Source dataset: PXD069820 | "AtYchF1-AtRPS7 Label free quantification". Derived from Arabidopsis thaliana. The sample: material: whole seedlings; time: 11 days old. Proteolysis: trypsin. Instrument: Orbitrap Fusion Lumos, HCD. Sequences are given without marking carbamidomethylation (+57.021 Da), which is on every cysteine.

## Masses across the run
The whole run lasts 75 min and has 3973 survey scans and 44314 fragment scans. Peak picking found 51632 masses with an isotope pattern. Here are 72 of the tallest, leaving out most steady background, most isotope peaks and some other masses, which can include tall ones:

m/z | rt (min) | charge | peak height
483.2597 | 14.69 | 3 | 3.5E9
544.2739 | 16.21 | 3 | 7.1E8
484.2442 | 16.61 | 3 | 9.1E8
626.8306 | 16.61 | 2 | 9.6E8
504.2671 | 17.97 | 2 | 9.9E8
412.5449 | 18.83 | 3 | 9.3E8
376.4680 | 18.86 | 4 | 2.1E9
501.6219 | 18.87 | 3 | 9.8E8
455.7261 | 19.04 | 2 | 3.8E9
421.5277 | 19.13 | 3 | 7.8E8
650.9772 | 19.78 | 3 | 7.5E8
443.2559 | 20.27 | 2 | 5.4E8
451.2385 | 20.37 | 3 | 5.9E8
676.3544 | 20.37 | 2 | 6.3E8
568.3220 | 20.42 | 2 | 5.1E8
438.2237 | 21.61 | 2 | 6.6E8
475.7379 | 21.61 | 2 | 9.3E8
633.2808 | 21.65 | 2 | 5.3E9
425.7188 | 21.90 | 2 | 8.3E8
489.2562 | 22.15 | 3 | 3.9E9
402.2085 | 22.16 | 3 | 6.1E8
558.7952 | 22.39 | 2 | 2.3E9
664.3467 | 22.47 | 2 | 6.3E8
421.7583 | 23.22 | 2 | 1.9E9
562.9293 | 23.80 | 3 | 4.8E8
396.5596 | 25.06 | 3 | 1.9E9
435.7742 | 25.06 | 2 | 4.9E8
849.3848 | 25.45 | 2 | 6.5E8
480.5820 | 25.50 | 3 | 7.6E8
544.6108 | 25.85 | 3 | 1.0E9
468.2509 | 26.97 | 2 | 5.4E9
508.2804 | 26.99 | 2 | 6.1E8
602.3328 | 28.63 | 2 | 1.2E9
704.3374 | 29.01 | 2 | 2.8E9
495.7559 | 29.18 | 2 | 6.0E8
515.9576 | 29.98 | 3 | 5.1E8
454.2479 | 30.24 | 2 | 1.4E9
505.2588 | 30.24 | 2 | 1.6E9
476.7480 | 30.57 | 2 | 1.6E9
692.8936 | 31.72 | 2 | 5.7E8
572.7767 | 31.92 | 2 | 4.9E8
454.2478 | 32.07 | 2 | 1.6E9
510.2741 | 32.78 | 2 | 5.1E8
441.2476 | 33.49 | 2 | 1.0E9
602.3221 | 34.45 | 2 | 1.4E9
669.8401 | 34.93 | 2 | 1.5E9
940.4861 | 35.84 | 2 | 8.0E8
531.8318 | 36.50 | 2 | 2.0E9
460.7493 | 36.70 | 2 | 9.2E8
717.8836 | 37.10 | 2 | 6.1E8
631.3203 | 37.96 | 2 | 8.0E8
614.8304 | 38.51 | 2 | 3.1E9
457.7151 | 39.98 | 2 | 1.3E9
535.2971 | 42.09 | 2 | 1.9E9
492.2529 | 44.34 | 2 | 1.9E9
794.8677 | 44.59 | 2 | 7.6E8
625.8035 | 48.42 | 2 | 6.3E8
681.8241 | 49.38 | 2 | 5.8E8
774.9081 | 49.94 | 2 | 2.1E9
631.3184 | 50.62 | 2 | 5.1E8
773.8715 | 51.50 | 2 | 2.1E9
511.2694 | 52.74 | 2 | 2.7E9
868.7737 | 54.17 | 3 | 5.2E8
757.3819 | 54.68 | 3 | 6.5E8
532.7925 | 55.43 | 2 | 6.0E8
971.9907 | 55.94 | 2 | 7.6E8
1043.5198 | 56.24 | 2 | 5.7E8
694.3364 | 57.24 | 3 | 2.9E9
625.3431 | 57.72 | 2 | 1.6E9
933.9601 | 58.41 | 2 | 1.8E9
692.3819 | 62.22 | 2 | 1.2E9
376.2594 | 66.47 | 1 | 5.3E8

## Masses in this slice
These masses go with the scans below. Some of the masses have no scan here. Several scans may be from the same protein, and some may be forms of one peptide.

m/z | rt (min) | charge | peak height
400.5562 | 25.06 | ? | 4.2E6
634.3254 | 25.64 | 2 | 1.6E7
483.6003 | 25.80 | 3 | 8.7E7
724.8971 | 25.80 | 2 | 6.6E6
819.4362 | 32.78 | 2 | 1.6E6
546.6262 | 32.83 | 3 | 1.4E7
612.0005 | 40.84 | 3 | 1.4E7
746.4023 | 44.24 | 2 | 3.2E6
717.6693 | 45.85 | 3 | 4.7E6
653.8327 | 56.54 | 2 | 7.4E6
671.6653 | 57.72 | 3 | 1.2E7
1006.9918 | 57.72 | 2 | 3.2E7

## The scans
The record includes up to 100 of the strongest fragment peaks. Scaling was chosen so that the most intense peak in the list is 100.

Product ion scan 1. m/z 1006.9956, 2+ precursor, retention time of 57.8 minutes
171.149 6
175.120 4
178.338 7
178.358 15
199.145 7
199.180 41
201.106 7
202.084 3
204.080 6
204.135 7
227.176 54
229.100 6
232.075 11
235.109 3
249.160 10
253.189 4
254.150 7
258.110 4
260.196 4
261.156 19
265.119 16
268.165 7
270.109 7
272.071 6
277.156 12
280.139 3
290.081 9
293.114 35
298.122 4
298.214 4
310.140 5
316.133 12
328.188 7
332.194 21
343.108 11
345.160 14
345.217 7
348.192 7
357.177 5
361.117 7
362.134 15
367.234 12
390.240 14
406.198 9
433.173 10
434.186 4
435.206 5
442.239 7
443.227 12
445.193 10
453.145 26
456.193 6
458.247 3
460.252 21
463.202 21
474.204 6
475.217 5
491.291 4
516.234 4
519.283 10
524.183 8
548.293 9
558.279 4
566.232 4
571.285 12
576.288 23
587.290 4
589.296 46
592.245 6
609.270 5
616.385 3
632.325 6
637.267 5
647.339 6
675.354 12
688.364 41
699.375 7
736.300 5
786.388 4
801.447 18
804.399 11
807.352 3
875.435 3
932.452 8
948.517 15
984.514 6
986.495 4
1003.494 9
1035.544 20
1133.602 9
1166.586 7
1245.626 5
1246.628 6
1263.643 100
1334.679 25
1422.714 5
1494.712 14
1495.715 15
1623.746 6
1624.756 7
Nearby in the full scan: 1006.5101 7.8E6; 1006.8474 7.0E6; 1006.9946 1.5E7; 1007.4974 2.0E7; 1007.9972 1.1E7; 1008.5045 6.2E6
Proposed peptides:
1. LLYECAPMSFIVEQAGGK: very strong
Source protein: Fructose-1,6-bisphosphatase 1, chloroplastic (CFBP1, P25851)
Peak assignments: y2 = 204.14 | y3 = 261.16 | y4 = 332.19 | y5 = 460.25 | y6 = 589.30 | y7 = 688.36 | y8 = 801.45 | y9 = 948.52 | y10 = 1035.54 | y11 = 1166.59 | y12 = 1263.64 | y12^2+ = 632.33 | y13 = 1334.68 | y14 = 1494.71 | y15 = 1623.75 | b2 = 227.18 | b3 = 390.24 | b4 = 519.28 | y5-NH3 = 443.23 | y6-H2O = 571.29 | y12-H2O = 1245.63 | a2 = 199.18 | a4 = 491.29 | int(PM-CO) = 201.11 | int(CA-CO) = 204.08 | int(PM) = 229.10 | int(CA) = 232.08 | int(SF) = 235.11 | int(LY-CO) = 249.16 | int(EQ) = 258.11 | int(YE-CO) = 265.12 | int(EC-H2O) = 272.07 | int(LY) = 277.16 | int(EC) = 290.08 | int(YE) = 293.11 | int(PMS-H2O) = 298.12 | int(PMS) = 316.13 | int(ECA-H2O) = 343.11 | int(SFI) = 348.19 | int(VEQ) = 357.18 | int(ECA) = 361.12 | int(LYE) = 406.20 | int(YEC) = 453.15 | int(PMSF) = 463.20 | int(YECA) = 524.18 | int(LYEC) = 566.23 | int(PMSFI) = 576.29 | int(PMSFIV) = 675.35 | y12-H2O isotope = 1246.63 | y14 isotope = 1495.72 | y15 isotope = 1624.76

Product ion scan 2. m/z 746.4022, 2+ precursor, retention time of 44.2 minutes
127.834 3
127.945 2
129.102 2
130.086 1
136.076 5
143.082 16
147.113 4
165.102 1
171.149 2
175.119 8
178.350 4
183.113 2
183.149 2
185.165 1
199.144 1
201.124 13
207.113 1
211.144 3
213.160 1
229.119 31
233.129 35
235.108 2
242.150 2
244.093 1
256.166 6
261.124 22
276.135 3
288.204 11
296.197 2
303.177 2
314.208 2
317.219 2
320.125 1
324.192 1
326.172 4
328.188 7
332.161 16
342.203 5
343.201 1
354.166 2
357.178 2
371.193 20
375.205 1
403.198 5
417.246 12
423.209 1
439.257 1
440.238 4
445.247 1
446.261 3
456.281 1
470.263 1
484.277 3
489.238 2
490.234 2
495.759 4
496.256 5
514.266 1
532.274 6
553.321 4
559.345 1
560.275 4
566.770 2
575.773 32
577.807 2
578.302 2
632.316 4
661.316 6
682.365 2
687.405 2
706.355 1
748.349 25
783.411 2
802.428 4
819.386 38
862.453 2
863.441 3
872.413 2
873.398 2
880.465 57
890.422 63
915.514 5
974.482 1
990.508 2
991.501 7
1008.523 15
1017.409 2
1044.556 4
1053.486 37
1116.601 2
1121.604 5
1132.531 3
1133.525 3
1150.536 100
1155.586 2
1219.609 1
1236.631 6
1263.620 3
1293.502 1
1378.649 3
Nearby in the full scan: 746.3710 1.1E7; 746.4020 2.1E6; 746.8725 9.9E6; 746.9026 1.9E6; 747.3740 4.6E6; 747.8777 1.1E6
Proposed peptides:
1. [Carbamyl]-VLDIQPTEIHQR: strong
Source protein: Fructose-1,6-bisphosphatase 1, chloroplastic (CFBP1, P25851)
Peak assignments: y1 = 175.12 | y2 = 303.18 | y3 = 440.24 | y4 = 553.32 | y5 = 682.37 | y6 = 783.41 | y7 = 880.47 | y8 = 1008.52 | y9 = 1121.60 | y10 = 1236.63 | b1 = 143.08 | b2 = 256.17 | b3 = 371.19 | b4 = 484.28 | y3-NH3 = 423.21 | y7-H2O = 862.45 | y7-NH3 = 863.44 | y8-H2O = 990.51 | y8-NH3 = 991.50 | y8-H2O^2+ = 495.76 | y8-NH3^2+ = 496.26 | y10-NH3 = 1219.61 | a3 = 343.20 | a4 = 456.28 | int(LDI) = 342.20 | int(DIQ) = 357.18 | int(LDIQ) = 470.26 | int(PTEIHQ) = 706.36

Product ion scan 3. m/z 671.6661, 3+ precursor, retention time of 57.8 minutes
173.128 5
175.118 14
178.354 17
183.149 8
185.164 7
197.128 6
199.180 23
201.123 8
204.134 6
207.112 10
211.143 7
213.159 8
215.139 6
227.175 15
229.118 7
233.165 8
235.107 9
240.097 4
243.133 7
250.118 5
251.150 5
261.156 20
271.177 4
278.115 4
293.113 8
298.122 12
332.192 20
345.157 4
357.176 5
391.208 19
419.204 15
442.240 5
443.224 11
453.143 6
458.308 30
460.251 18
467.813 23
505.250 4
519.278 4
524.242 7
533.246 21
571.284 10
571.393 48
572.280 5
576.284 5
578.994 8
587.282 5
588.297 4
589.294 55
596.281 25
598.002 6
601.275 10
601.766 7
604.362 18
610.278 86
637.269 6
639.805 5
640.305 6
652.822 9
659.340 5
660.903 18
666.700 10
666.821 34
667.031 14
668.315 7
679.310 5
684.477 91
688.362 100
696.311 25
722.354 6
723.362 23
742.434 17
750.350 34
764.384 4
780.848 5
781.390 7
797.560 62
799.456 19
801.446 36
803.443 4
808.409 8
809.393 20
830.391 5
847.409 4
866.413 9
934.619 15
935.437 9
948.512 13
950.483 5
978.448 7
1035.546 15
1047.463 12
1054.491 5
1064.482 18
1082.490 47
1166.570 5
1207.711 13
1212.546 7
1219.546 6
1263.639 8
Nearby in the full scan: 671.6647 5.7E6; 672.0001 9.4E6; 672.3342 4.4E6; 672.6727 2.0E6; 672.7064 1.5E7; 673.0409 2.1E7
The same neutral mass as scan 1, at another charge and at about the same time. Recurring here: scan 1's y4, y5, y6, y7, y8, y9, y10 and y12.
Proposed peptides:
1. LLYECAPMSFIVEQAGGK: very strong
Source protein: Fructose-1,6-bisphosphatase 1, chloroplastic (CFBP1, P25851)
Peak assignments: y2 = 204.13 | y3 = 261.16 | y4 = 332.19 | y5 = 460.25 | y6 = 589.29 | y7 = 688.36 | y8 = 801.45 | y9 = 948.51 | y10 = 1035.55 | y12 = 1263.64 | b2 = 227.18 | b4 = 519.28 | b5 = 679.31 | b6 = 750.35 | b7 = 847.41 | b8 = 978.45 | b10 = 1212.55 | y5-NH3 = 443.22 | y6-H2O = 571.28 | b9-H2O = 1047.46 | a2 = 199.18 | a6 = 722.35 | int(VEQ) = 357.18 | int(YEC) = 453.14 | int(PMSFI) = 576.28

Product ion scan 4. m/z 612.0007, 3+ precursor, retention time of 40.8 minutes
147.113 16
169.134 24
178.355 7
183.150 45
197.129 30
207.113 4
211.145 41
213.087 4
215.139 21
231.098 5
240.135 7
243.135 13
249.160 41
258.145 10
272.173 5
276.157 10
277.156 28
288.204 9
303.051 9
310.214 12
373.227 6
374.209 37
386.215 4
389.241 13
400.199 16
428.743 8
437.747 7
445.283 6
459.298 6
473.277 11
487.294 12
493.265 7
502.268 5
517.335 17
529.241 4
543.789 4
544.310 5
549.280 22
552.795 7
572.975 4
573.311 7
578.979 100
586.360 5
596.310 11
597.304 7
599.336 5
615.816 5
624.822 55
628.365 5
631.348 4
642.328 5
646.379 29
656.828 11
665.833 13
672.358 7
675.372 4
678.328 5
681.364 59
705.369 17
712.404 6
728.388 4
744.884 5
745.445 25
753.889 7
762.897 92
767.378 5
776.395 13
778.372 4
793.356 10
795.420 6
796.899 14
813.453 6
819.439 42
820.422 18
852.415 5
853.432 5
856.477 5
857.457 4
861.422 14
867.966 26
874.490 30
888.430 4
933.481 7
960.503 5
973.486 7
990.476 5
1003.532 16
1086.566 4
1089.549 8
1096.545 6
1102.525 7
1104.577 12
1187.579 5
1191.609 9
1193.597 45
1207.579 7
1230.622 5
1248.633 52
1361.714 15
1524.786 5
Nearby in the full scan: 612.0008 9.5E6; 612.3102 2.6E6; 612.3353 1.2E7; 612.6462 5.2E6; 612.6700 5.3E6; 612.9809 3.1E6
Proposed peptides:
1. VPLYIGSTEEVEKLEK: very strong
Source protein: Fructose-1,6-bisphosphatase 1, chloroplastic (CFBP1, P25851)
Peak assignments: y1 = 147.11 | y2 = 276.16 | y3 = 389.24 | y4 = 517.34 | y5 = 646.38 | y6 = 745.45 | y6^2+ = 373.23 | y7 = 874.49 | y7^2+ = 437.75 | y8 = 1003.53 | y8^2+ = 502.27 | y9 = 1104.58 | y9^2+ = 552.80 | y10 = 1191.61 | y10^2+ = 596.31 | y11 = 1248.63 | y11^2+ = 624.82 | y12 = 1361.71 | y12^2+ = 681.36 | y13 = 1524.79 | y13^2+ = 762.90 | y14^2+ = 819.44 | y15^2+ = 867.97 | y15^3+ = 578.98 | b2 = 197.13 | b3 = 310.21 | b4 = 473.28 | b5 = 586.36 | b9 = 960.50 | b10 = 1089.55 | y2-H2O = 258.15 | y5-H2O = 628.37 | y7-H2O = 856.48 | y7-NH3 = 857.46 | y7-H2O^2+ = 428.74 | y8-H2O^2+ = 493.27 | y9-H2O = 1086.57 | y9-H2O^2+ = 543.79 | y11-H2O = 1230.62 | y11-H2O^2+ = 615.82 | y12-H2O^2+ = 672.36 | y13-H2O^2+ = 753.89 | b7-H2O = 712.40 | b8-H2O = 813.45 | a2 = 169.13 | a4 = 445.28 | int(PL-CO) = 183.15 | int(PL) = 211.15 | int(TE-H2O) = 213.09 | int(LE-CO) = 215.14 | int(TE) = 231.10 | int(LE) = 243.14 | int(LY-CO) = 249.16 | int(LY) = 277.16 | int(PLY) = 374.21 | int(PLYI) = 487.29 | int(PLYIGS) = 631.35

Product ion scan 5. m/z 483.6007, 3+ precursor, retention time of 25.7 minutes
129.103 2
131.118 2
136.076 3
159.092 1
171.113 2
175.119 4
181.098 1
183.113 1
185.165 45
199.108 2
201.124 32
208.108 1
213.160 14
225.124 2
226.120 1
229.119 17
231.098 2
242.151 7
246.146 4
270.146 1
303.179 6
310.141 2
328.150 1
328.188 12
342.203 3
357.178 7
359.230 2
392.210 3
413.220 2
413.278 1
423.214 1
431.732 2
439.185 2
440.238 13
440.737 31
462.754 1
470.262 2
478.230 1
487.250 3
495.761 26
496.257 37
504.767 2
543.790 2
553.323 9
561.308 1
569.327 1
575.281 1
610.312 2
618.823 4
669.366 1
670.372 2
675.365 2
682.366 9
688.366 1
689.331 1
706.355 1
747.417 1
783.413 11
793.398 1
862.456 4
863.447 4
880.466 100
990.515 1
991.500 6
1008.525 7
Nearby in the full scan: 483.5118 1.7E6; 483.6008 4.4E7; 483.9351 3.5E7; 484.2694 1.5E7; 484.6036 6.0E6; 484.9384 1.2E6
Against scan 2, this peptide measures about 43.01 Da lighter. The peaks in common include scan 2's y1, y2, y3, y4, y5, y6, y7 and y8. Moved by the same mass: that scan's b2 to 213.16, b3 to 328.19.
Proposed peptides:
1. VLDIQPTEIHQR: very strong
Source protein: Fructose-1,6-bisphosphatase 1, chloroplastic (CFBP1, P25851)
Peak assignments: y1 = 175.12 | y2 = 303.18 | y3 = 440.24 | y4 = 553.32 | y5 = 682.37 | y6 = 783.41 | y6^2+ = 392.21 | y7 = 880.47 | y7^2+ = 440.74 | y8 = 1008.53 | y8^2+ = 504.77 | y9^2+ = 561.31 | y10^2+ = 618.82 | y11^2+ = 675.37 | b2 = 213.16 | b3 = 328.19 | b5 = 569.33 | y3-NH3 = 423.21 | y7-H2O = 862.46 | y7-NH3 = 863.45 | y7-H2O^2+ = 431.73 | y8-H2O = 990.52 | y8-NH3 = 991.50 | y8-H2O^2+ = 495.76 | y8-NH3^2+ = 496.26 | y10-NH3^2+ = 610.31 | a2 = 185.17 | int(PT-CO) = 171.11 | int(PT-H2O) = 181.10 | int(PT) = 199.11 | int(LD-CO) = 201.12 | int(QP) = 226.12 | int(LD) = 229.12 | int(TE) = 231.10 | int(IQ) = 242.15 | int(PTE-H2O) = 310.14 | int(PTE) = 328.15 | int(LDI) = 342.20 | int(DIQ) = 357.18 | int(LDIQ) = 470.26 | int(PTEIHQ) = 706.36

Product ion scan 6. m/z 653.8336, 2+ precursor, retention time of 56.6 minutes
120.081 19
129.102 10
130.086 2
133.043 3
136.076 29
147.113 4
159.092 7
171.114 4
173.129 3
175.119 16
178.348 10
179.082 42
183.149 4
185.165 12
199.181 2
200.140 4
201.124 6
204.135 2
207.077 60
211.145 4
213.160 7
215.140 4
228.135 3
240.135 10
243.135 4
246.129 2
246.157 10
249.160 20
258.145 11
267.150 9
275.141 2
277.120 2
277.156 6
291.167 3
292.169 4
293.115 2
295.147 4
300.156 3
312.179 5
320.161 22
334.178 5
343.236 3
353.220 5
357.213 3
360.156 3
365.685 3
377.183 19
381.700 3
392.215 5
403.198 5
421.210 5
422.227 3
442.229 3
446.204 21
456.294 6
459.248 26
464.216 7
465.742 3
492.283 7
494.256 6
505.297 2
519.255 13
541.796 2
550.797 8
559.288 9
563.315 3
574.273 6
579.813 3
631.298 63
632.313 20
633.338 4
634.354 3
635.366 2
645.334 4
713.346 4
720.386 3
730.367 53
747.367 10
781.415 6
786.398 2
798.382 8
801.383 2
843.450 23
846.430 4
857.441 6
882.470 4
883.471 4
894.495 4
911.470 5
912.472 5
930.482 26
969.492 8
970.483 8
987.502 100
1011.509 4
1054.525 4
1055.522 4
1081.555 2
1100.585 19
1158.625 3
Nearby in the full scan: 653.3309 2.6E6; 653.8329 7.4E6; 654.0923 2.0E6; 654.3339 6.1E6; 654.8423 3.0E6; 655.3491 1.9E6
Proposed peptides:
1. [Carbamyl]-YIGSLVGDFHR: strong
Source protein: Fructose-1,6-bisphosphatase 1, chloroplastic (CFBP1, P25851)
Peak assignments: y1 = 175.12 | y2 = 312.18 | y3 = 459.25 | y4 = 574.27 | y5 = 631.30 | y6 = 730.37 | y6^2+ = 365.69 | y7 = 843.45 | y7^2+ = 422.23 | y8 = 930.48 | y8^2+ = 465.74 | y9 = 987.50 | y9^2+ = 494.26 | y10 = 1100.59 | y10^2+ = 550.80 | b1 = 207.08 | b2 = 320.16 | b3 = 377.18 | b4 = 464.22 | y8-H2O = 912.47 | y9-H2O = 969.49 | y9-NH3 = 970.48 | y10-H2O^2+ = 541.80 | b4-H2O = 446.20 | b5-H2O = 559.29 | a1 = 179.08 | a2 = 292.17 | int(IG) = 171.11 | int(SL-CO) = 173.13 | int(LV-CO) = 185.17 | int(SL) = 201.12 | int(LV) = 213.16 | int(IGS-H2O) = 240.14 | int(IGS) = 258.15 | int(GSLV) = 357.21 | immonium F = 120.08 | immonium Y = 136.08

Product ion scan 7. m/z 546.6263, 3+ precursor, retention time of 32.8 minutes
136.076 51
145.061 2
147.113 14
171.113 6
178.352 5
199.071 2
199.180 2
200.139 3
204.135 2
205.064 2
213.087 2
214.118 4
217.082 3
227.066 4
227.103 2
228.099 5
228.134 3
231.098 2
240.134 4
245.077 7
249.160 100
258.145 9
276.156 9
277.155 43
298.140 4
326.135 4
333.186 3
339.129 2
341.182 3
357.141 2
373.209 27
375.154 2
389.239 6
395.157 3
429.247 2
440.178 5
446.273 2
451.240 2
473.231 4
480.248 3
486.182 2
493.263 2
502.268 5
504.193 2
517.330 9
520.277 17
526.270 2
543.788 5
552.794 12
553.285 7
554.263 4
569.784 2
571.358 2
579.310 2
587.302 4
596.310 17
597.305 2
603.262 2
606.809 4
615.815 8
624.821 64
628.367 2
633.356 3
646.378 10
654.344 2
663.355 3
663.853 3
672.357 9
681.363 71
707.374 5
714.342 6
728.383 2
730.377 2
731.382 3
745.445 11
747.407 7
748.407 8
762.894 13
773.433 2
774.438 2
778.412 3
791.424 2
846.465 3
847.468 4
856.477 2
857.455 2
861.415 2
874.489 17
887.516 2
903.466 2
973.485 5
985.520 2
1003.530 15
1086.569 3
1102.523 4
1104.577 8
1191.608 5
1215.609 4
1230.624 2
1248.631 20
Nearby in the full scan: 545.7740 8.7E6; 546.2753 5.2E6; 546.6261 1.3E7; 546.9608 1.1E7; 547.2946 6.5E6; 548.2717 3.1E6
Relative to scan 4, the neutral mass is about 196.12 Da lighter. The peaks in common include that scan's y9, y9^2+, y10, y10^2+, y11, y11^2+, y12^2+ and y13^2+. Moved by the same mass: that scan's b4 to 277.16 (b2 here).
Proposed peptides:
1. LYIGSTEEVEKLEK: very strong
Source protein: Fructose-1,6-bisphosphatase 1, chloroplastic (CFBP1, P25851)
Peak assignments: y1 = 147.11 | y2 = 276.16 | y3 = 389.24 | y4 = 517.33 | y5 = 646.38 | y6 = 745.45 | y7 = 874.49 | y8 = 1003.53 | y8^2+ = 502.27 | y9 = 1104.58 | y9^2+ = 552.79 | y10 = 1191.61 | y10^2+ = 596.31 | y11 = 1248.63 | y11^2+ = 624.82 | y12^2+ = 681.36 | y13^2+ = 762.89 | b2 = 277.16 | y2-H2O = 258.15 | y5-H2O = 628.37 | y7-H2O = 856.48 | y7-NH3 = 857.46 | y8-H2O = 985.52 | y8-H2O^2+ = 493.26 | y9-H2O = 1086.57 | y9-H2O^2+ = 543.79 | y10-H2O^2+ = 587.30 | y11-H2O = 1230.62 | y11-H2O^2+ = 615.82 | y12-H2O^2+ = 672.36 | b4-H2O = 429.25 | a2 = 249.16 | int(GS) = 145.06 | int(IG) = 171.11 | int(TE-H2O) = 213.09 | int(TE) = 231.10 | int(GSTE) = 375.15 | immonium Y = 136.08

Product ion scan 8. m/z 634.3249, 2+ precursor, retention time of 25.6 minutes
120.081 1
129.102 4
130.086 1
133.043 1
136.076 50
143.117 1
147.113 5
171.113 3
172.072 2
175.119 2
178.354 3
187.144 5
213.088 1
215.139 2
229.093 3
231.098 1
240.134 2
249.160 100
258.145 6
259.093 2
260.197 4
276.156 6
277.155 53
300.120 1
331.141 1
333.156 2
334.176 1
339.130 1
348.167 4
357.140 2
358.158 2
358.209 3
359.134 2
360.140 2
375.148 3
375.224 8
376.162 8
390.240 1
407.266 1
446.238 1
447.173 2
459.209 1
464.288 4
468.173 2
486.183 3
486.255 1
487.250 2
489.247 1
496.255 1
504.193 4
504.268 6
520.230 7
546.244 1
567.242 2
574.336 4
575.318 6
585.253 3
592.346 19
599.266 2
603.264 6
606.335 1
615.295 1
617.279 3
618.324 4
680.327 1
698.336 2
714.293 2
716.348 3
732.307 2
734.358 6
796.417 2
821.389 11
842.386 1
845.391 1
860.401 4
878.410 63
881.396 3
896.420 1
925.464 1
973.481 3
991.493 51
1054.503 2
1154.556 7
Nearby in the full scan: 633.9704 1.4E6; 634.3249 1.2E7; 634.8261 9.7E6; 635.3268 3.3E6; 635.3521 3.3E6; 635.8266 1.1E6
Relative to scan 7, the neutral mass is about 370.22 Da lighter. Recurring here: that scan's b2, y1 and y2. Shifted by that mass: scan 7's y6 to 375.22 (y3 here), y7 to 504.27 (y4 here), y9 to 734.36 (y6 here), y10 to 821.39 (y7 here), y11 to 878.41 (y8 here).
Proposed peptides:
1. LYIGSTEEVEK: very strong
Source protein: Fructose-1,6-bisphosphatase 1, chloroplastic (CFBP1, P25851)
Peak assignments: y1 = 147.11 | y2 = 276.16 | y3 = 375.22 | y4 = 504.27 | y6 = 734.36 | y7 = 821.39 | y8 = 878.41 | y9 = 991.49 | y9^2+ = 496.26 | y10 = 1154.56 | b2 = 277.16 | b3 = 390.24 | y1-H2O = 129.10 | y1-NH3 = 130.09 | y2-H2O = 258.15 | y4-H2O = 486.26 | y5-H2O = 615.30 | y6-H2O = 716.35 | y8-H2O = 860.40 | y9-H2O = 973.48 | y9-H2O^2+ = 487.25 | a2 = 249.16 | int(IG-CO) = 143.12 | int(IG) = 171.11 | int(TE-H2O) = 213.09 | int(TE) = 231.10 | int(EE) = 259.09 | int(YIG) = 334.18 | int(EEV) = 358.16 | int(TEE) = 360.14 | int(GSTE) = 375.15 | int(STEE) = 447.17 | int(TEEV) = 459.21 | immonium Y = 136.08

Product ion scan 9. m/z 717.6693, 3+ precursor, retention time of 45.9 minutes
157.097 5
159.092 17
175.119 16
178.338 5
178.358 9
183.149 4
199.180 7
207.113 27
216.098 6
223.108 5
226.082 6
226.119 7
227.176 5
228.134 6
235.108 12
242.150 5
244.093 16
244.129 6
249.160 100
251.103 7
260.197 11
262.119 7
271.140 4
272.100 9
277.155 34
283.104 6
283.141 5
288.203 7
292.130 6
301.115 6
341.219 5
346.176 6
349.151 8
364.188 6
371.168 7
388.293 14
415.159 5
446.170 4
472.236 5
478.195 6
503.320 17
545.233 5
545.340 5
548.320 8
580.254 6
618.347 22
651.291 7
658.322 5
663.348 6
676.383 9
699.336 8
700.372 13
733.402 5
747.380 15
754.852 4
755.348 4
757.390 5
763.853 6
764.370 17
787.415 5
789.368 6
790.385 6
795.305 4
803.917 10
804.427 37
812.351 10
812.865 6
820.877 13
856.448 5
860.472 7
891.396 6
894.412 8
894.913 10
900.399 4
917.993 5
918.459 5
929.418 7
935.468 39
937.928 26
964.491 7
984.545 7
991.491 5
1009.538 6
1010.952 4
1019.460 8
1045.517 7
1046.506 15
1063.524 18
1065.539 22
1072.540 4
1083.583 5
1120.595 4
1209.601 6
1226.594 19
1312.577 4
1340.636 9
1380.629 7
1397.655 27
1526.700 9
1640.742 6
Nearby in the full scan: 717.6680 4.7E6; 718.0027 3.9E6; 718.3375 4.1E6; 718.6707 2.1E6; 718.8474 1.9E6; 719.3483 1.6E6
Proposed peptides:
1. IYSFNEGNYQMWDDKLK: very strong
Source protein: Fructose-1,6-bisphosphatase 1, chloroplastic (CFBP1, P25851)
Peak assignments: y2 = 260.20 | y3 = 388.29 | y4 = 503.32 | y5 = 618.35 | y6 = 804.43 | y7 = 935.47 | y8 = 1063.52 | y9 = 1226.59 | y10 = 1340.64 | y11 = 1397.66 | y11^2+ = 699.34 | y12 = 1526.70 | y12^2+ = 763.85 | y13 = 1640.74 | y13^2+ = 820.88 | y14^2+ = 894.41 | y15^2+ = 937.93 | y16^2+ = 1019.46 | b2 = 277.16 | b3 = 364.19 | y8-H2O = 1045.52 | y8-NH3 = 1046.51 | y11-NH3 = 1380.63 | y12-H2O^2+ = 754.85 | y15-NH3^2+ = 929.42 | y16-NH3^2+ = 1010.95 | b3-H2O = 346.18 | a2 = 249.16 | int(SF-CO) = 207.11 | int(NE-CO) = 216.10 | int(YS-CO) = 223.11 | int(NE-H2O) = 226.08 | int(SF) = 235.11 | int(NE) = 244.09 | int(DK) = 244.13 | int(YS) = 251.10 | int(FN) = 262.12 | int(NEG-H2O) = 283.10 | int(YQ) = 292.13 | int(NEG) = 301.12 | int(SFN) = 349.15 | int(NEGN) = 415.16 | int(SFNE) = 478.20 | int(WDDK) = 545.23 | immonium W = 159.09 | y12-H2O^2+ isotope = 755.35 | y14^2+ isotope = 894.91

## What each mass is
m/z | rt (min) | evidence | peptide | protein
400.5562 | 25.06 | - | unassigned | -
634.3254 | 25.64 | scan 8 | LYIGSTEEVEK | CFBP1
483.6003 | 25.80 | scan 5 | VLDIQPTEIHQR | CFBP1
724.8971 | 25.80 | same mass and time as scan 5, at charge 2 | VLDIQPTEIHQR | CFBP1
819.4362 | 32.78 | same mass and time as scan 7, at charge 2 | LYIGSTEEVEKLEK | CFBP1
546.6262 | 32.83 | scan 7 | LYIGSTEEVEKLEK | CFBP1
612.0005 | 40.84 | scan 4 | VPLYIGSTEEVEKLEK | CFBP1
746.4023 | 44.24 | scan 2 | [Carbamyl]-VLDIQPTEIHQR | CFBP1
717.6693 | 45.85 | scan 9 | IYSFNEGNYQMWDDKLK | CFBP1
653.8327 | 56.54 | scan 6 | [Carbamyl]-YIGSLVGDFHR | CFBP1
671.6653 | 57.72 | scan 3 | LLYECAPMSFIVEQAGGK | CFBP1
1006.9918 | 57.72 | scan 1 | LLYECAPMSFIVEQAGGK | CFBP1

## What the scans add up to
- Scans 1, 2, 3, 4, 5, 6, 7, 8 and 9: 7 peptides of Fructose-1,6-bisphosphatase 1, chloroplastic (CFBP1, P25851). These scans cover residues 293-309, 329-339, 362-379 and 387-414 of its 417 residues.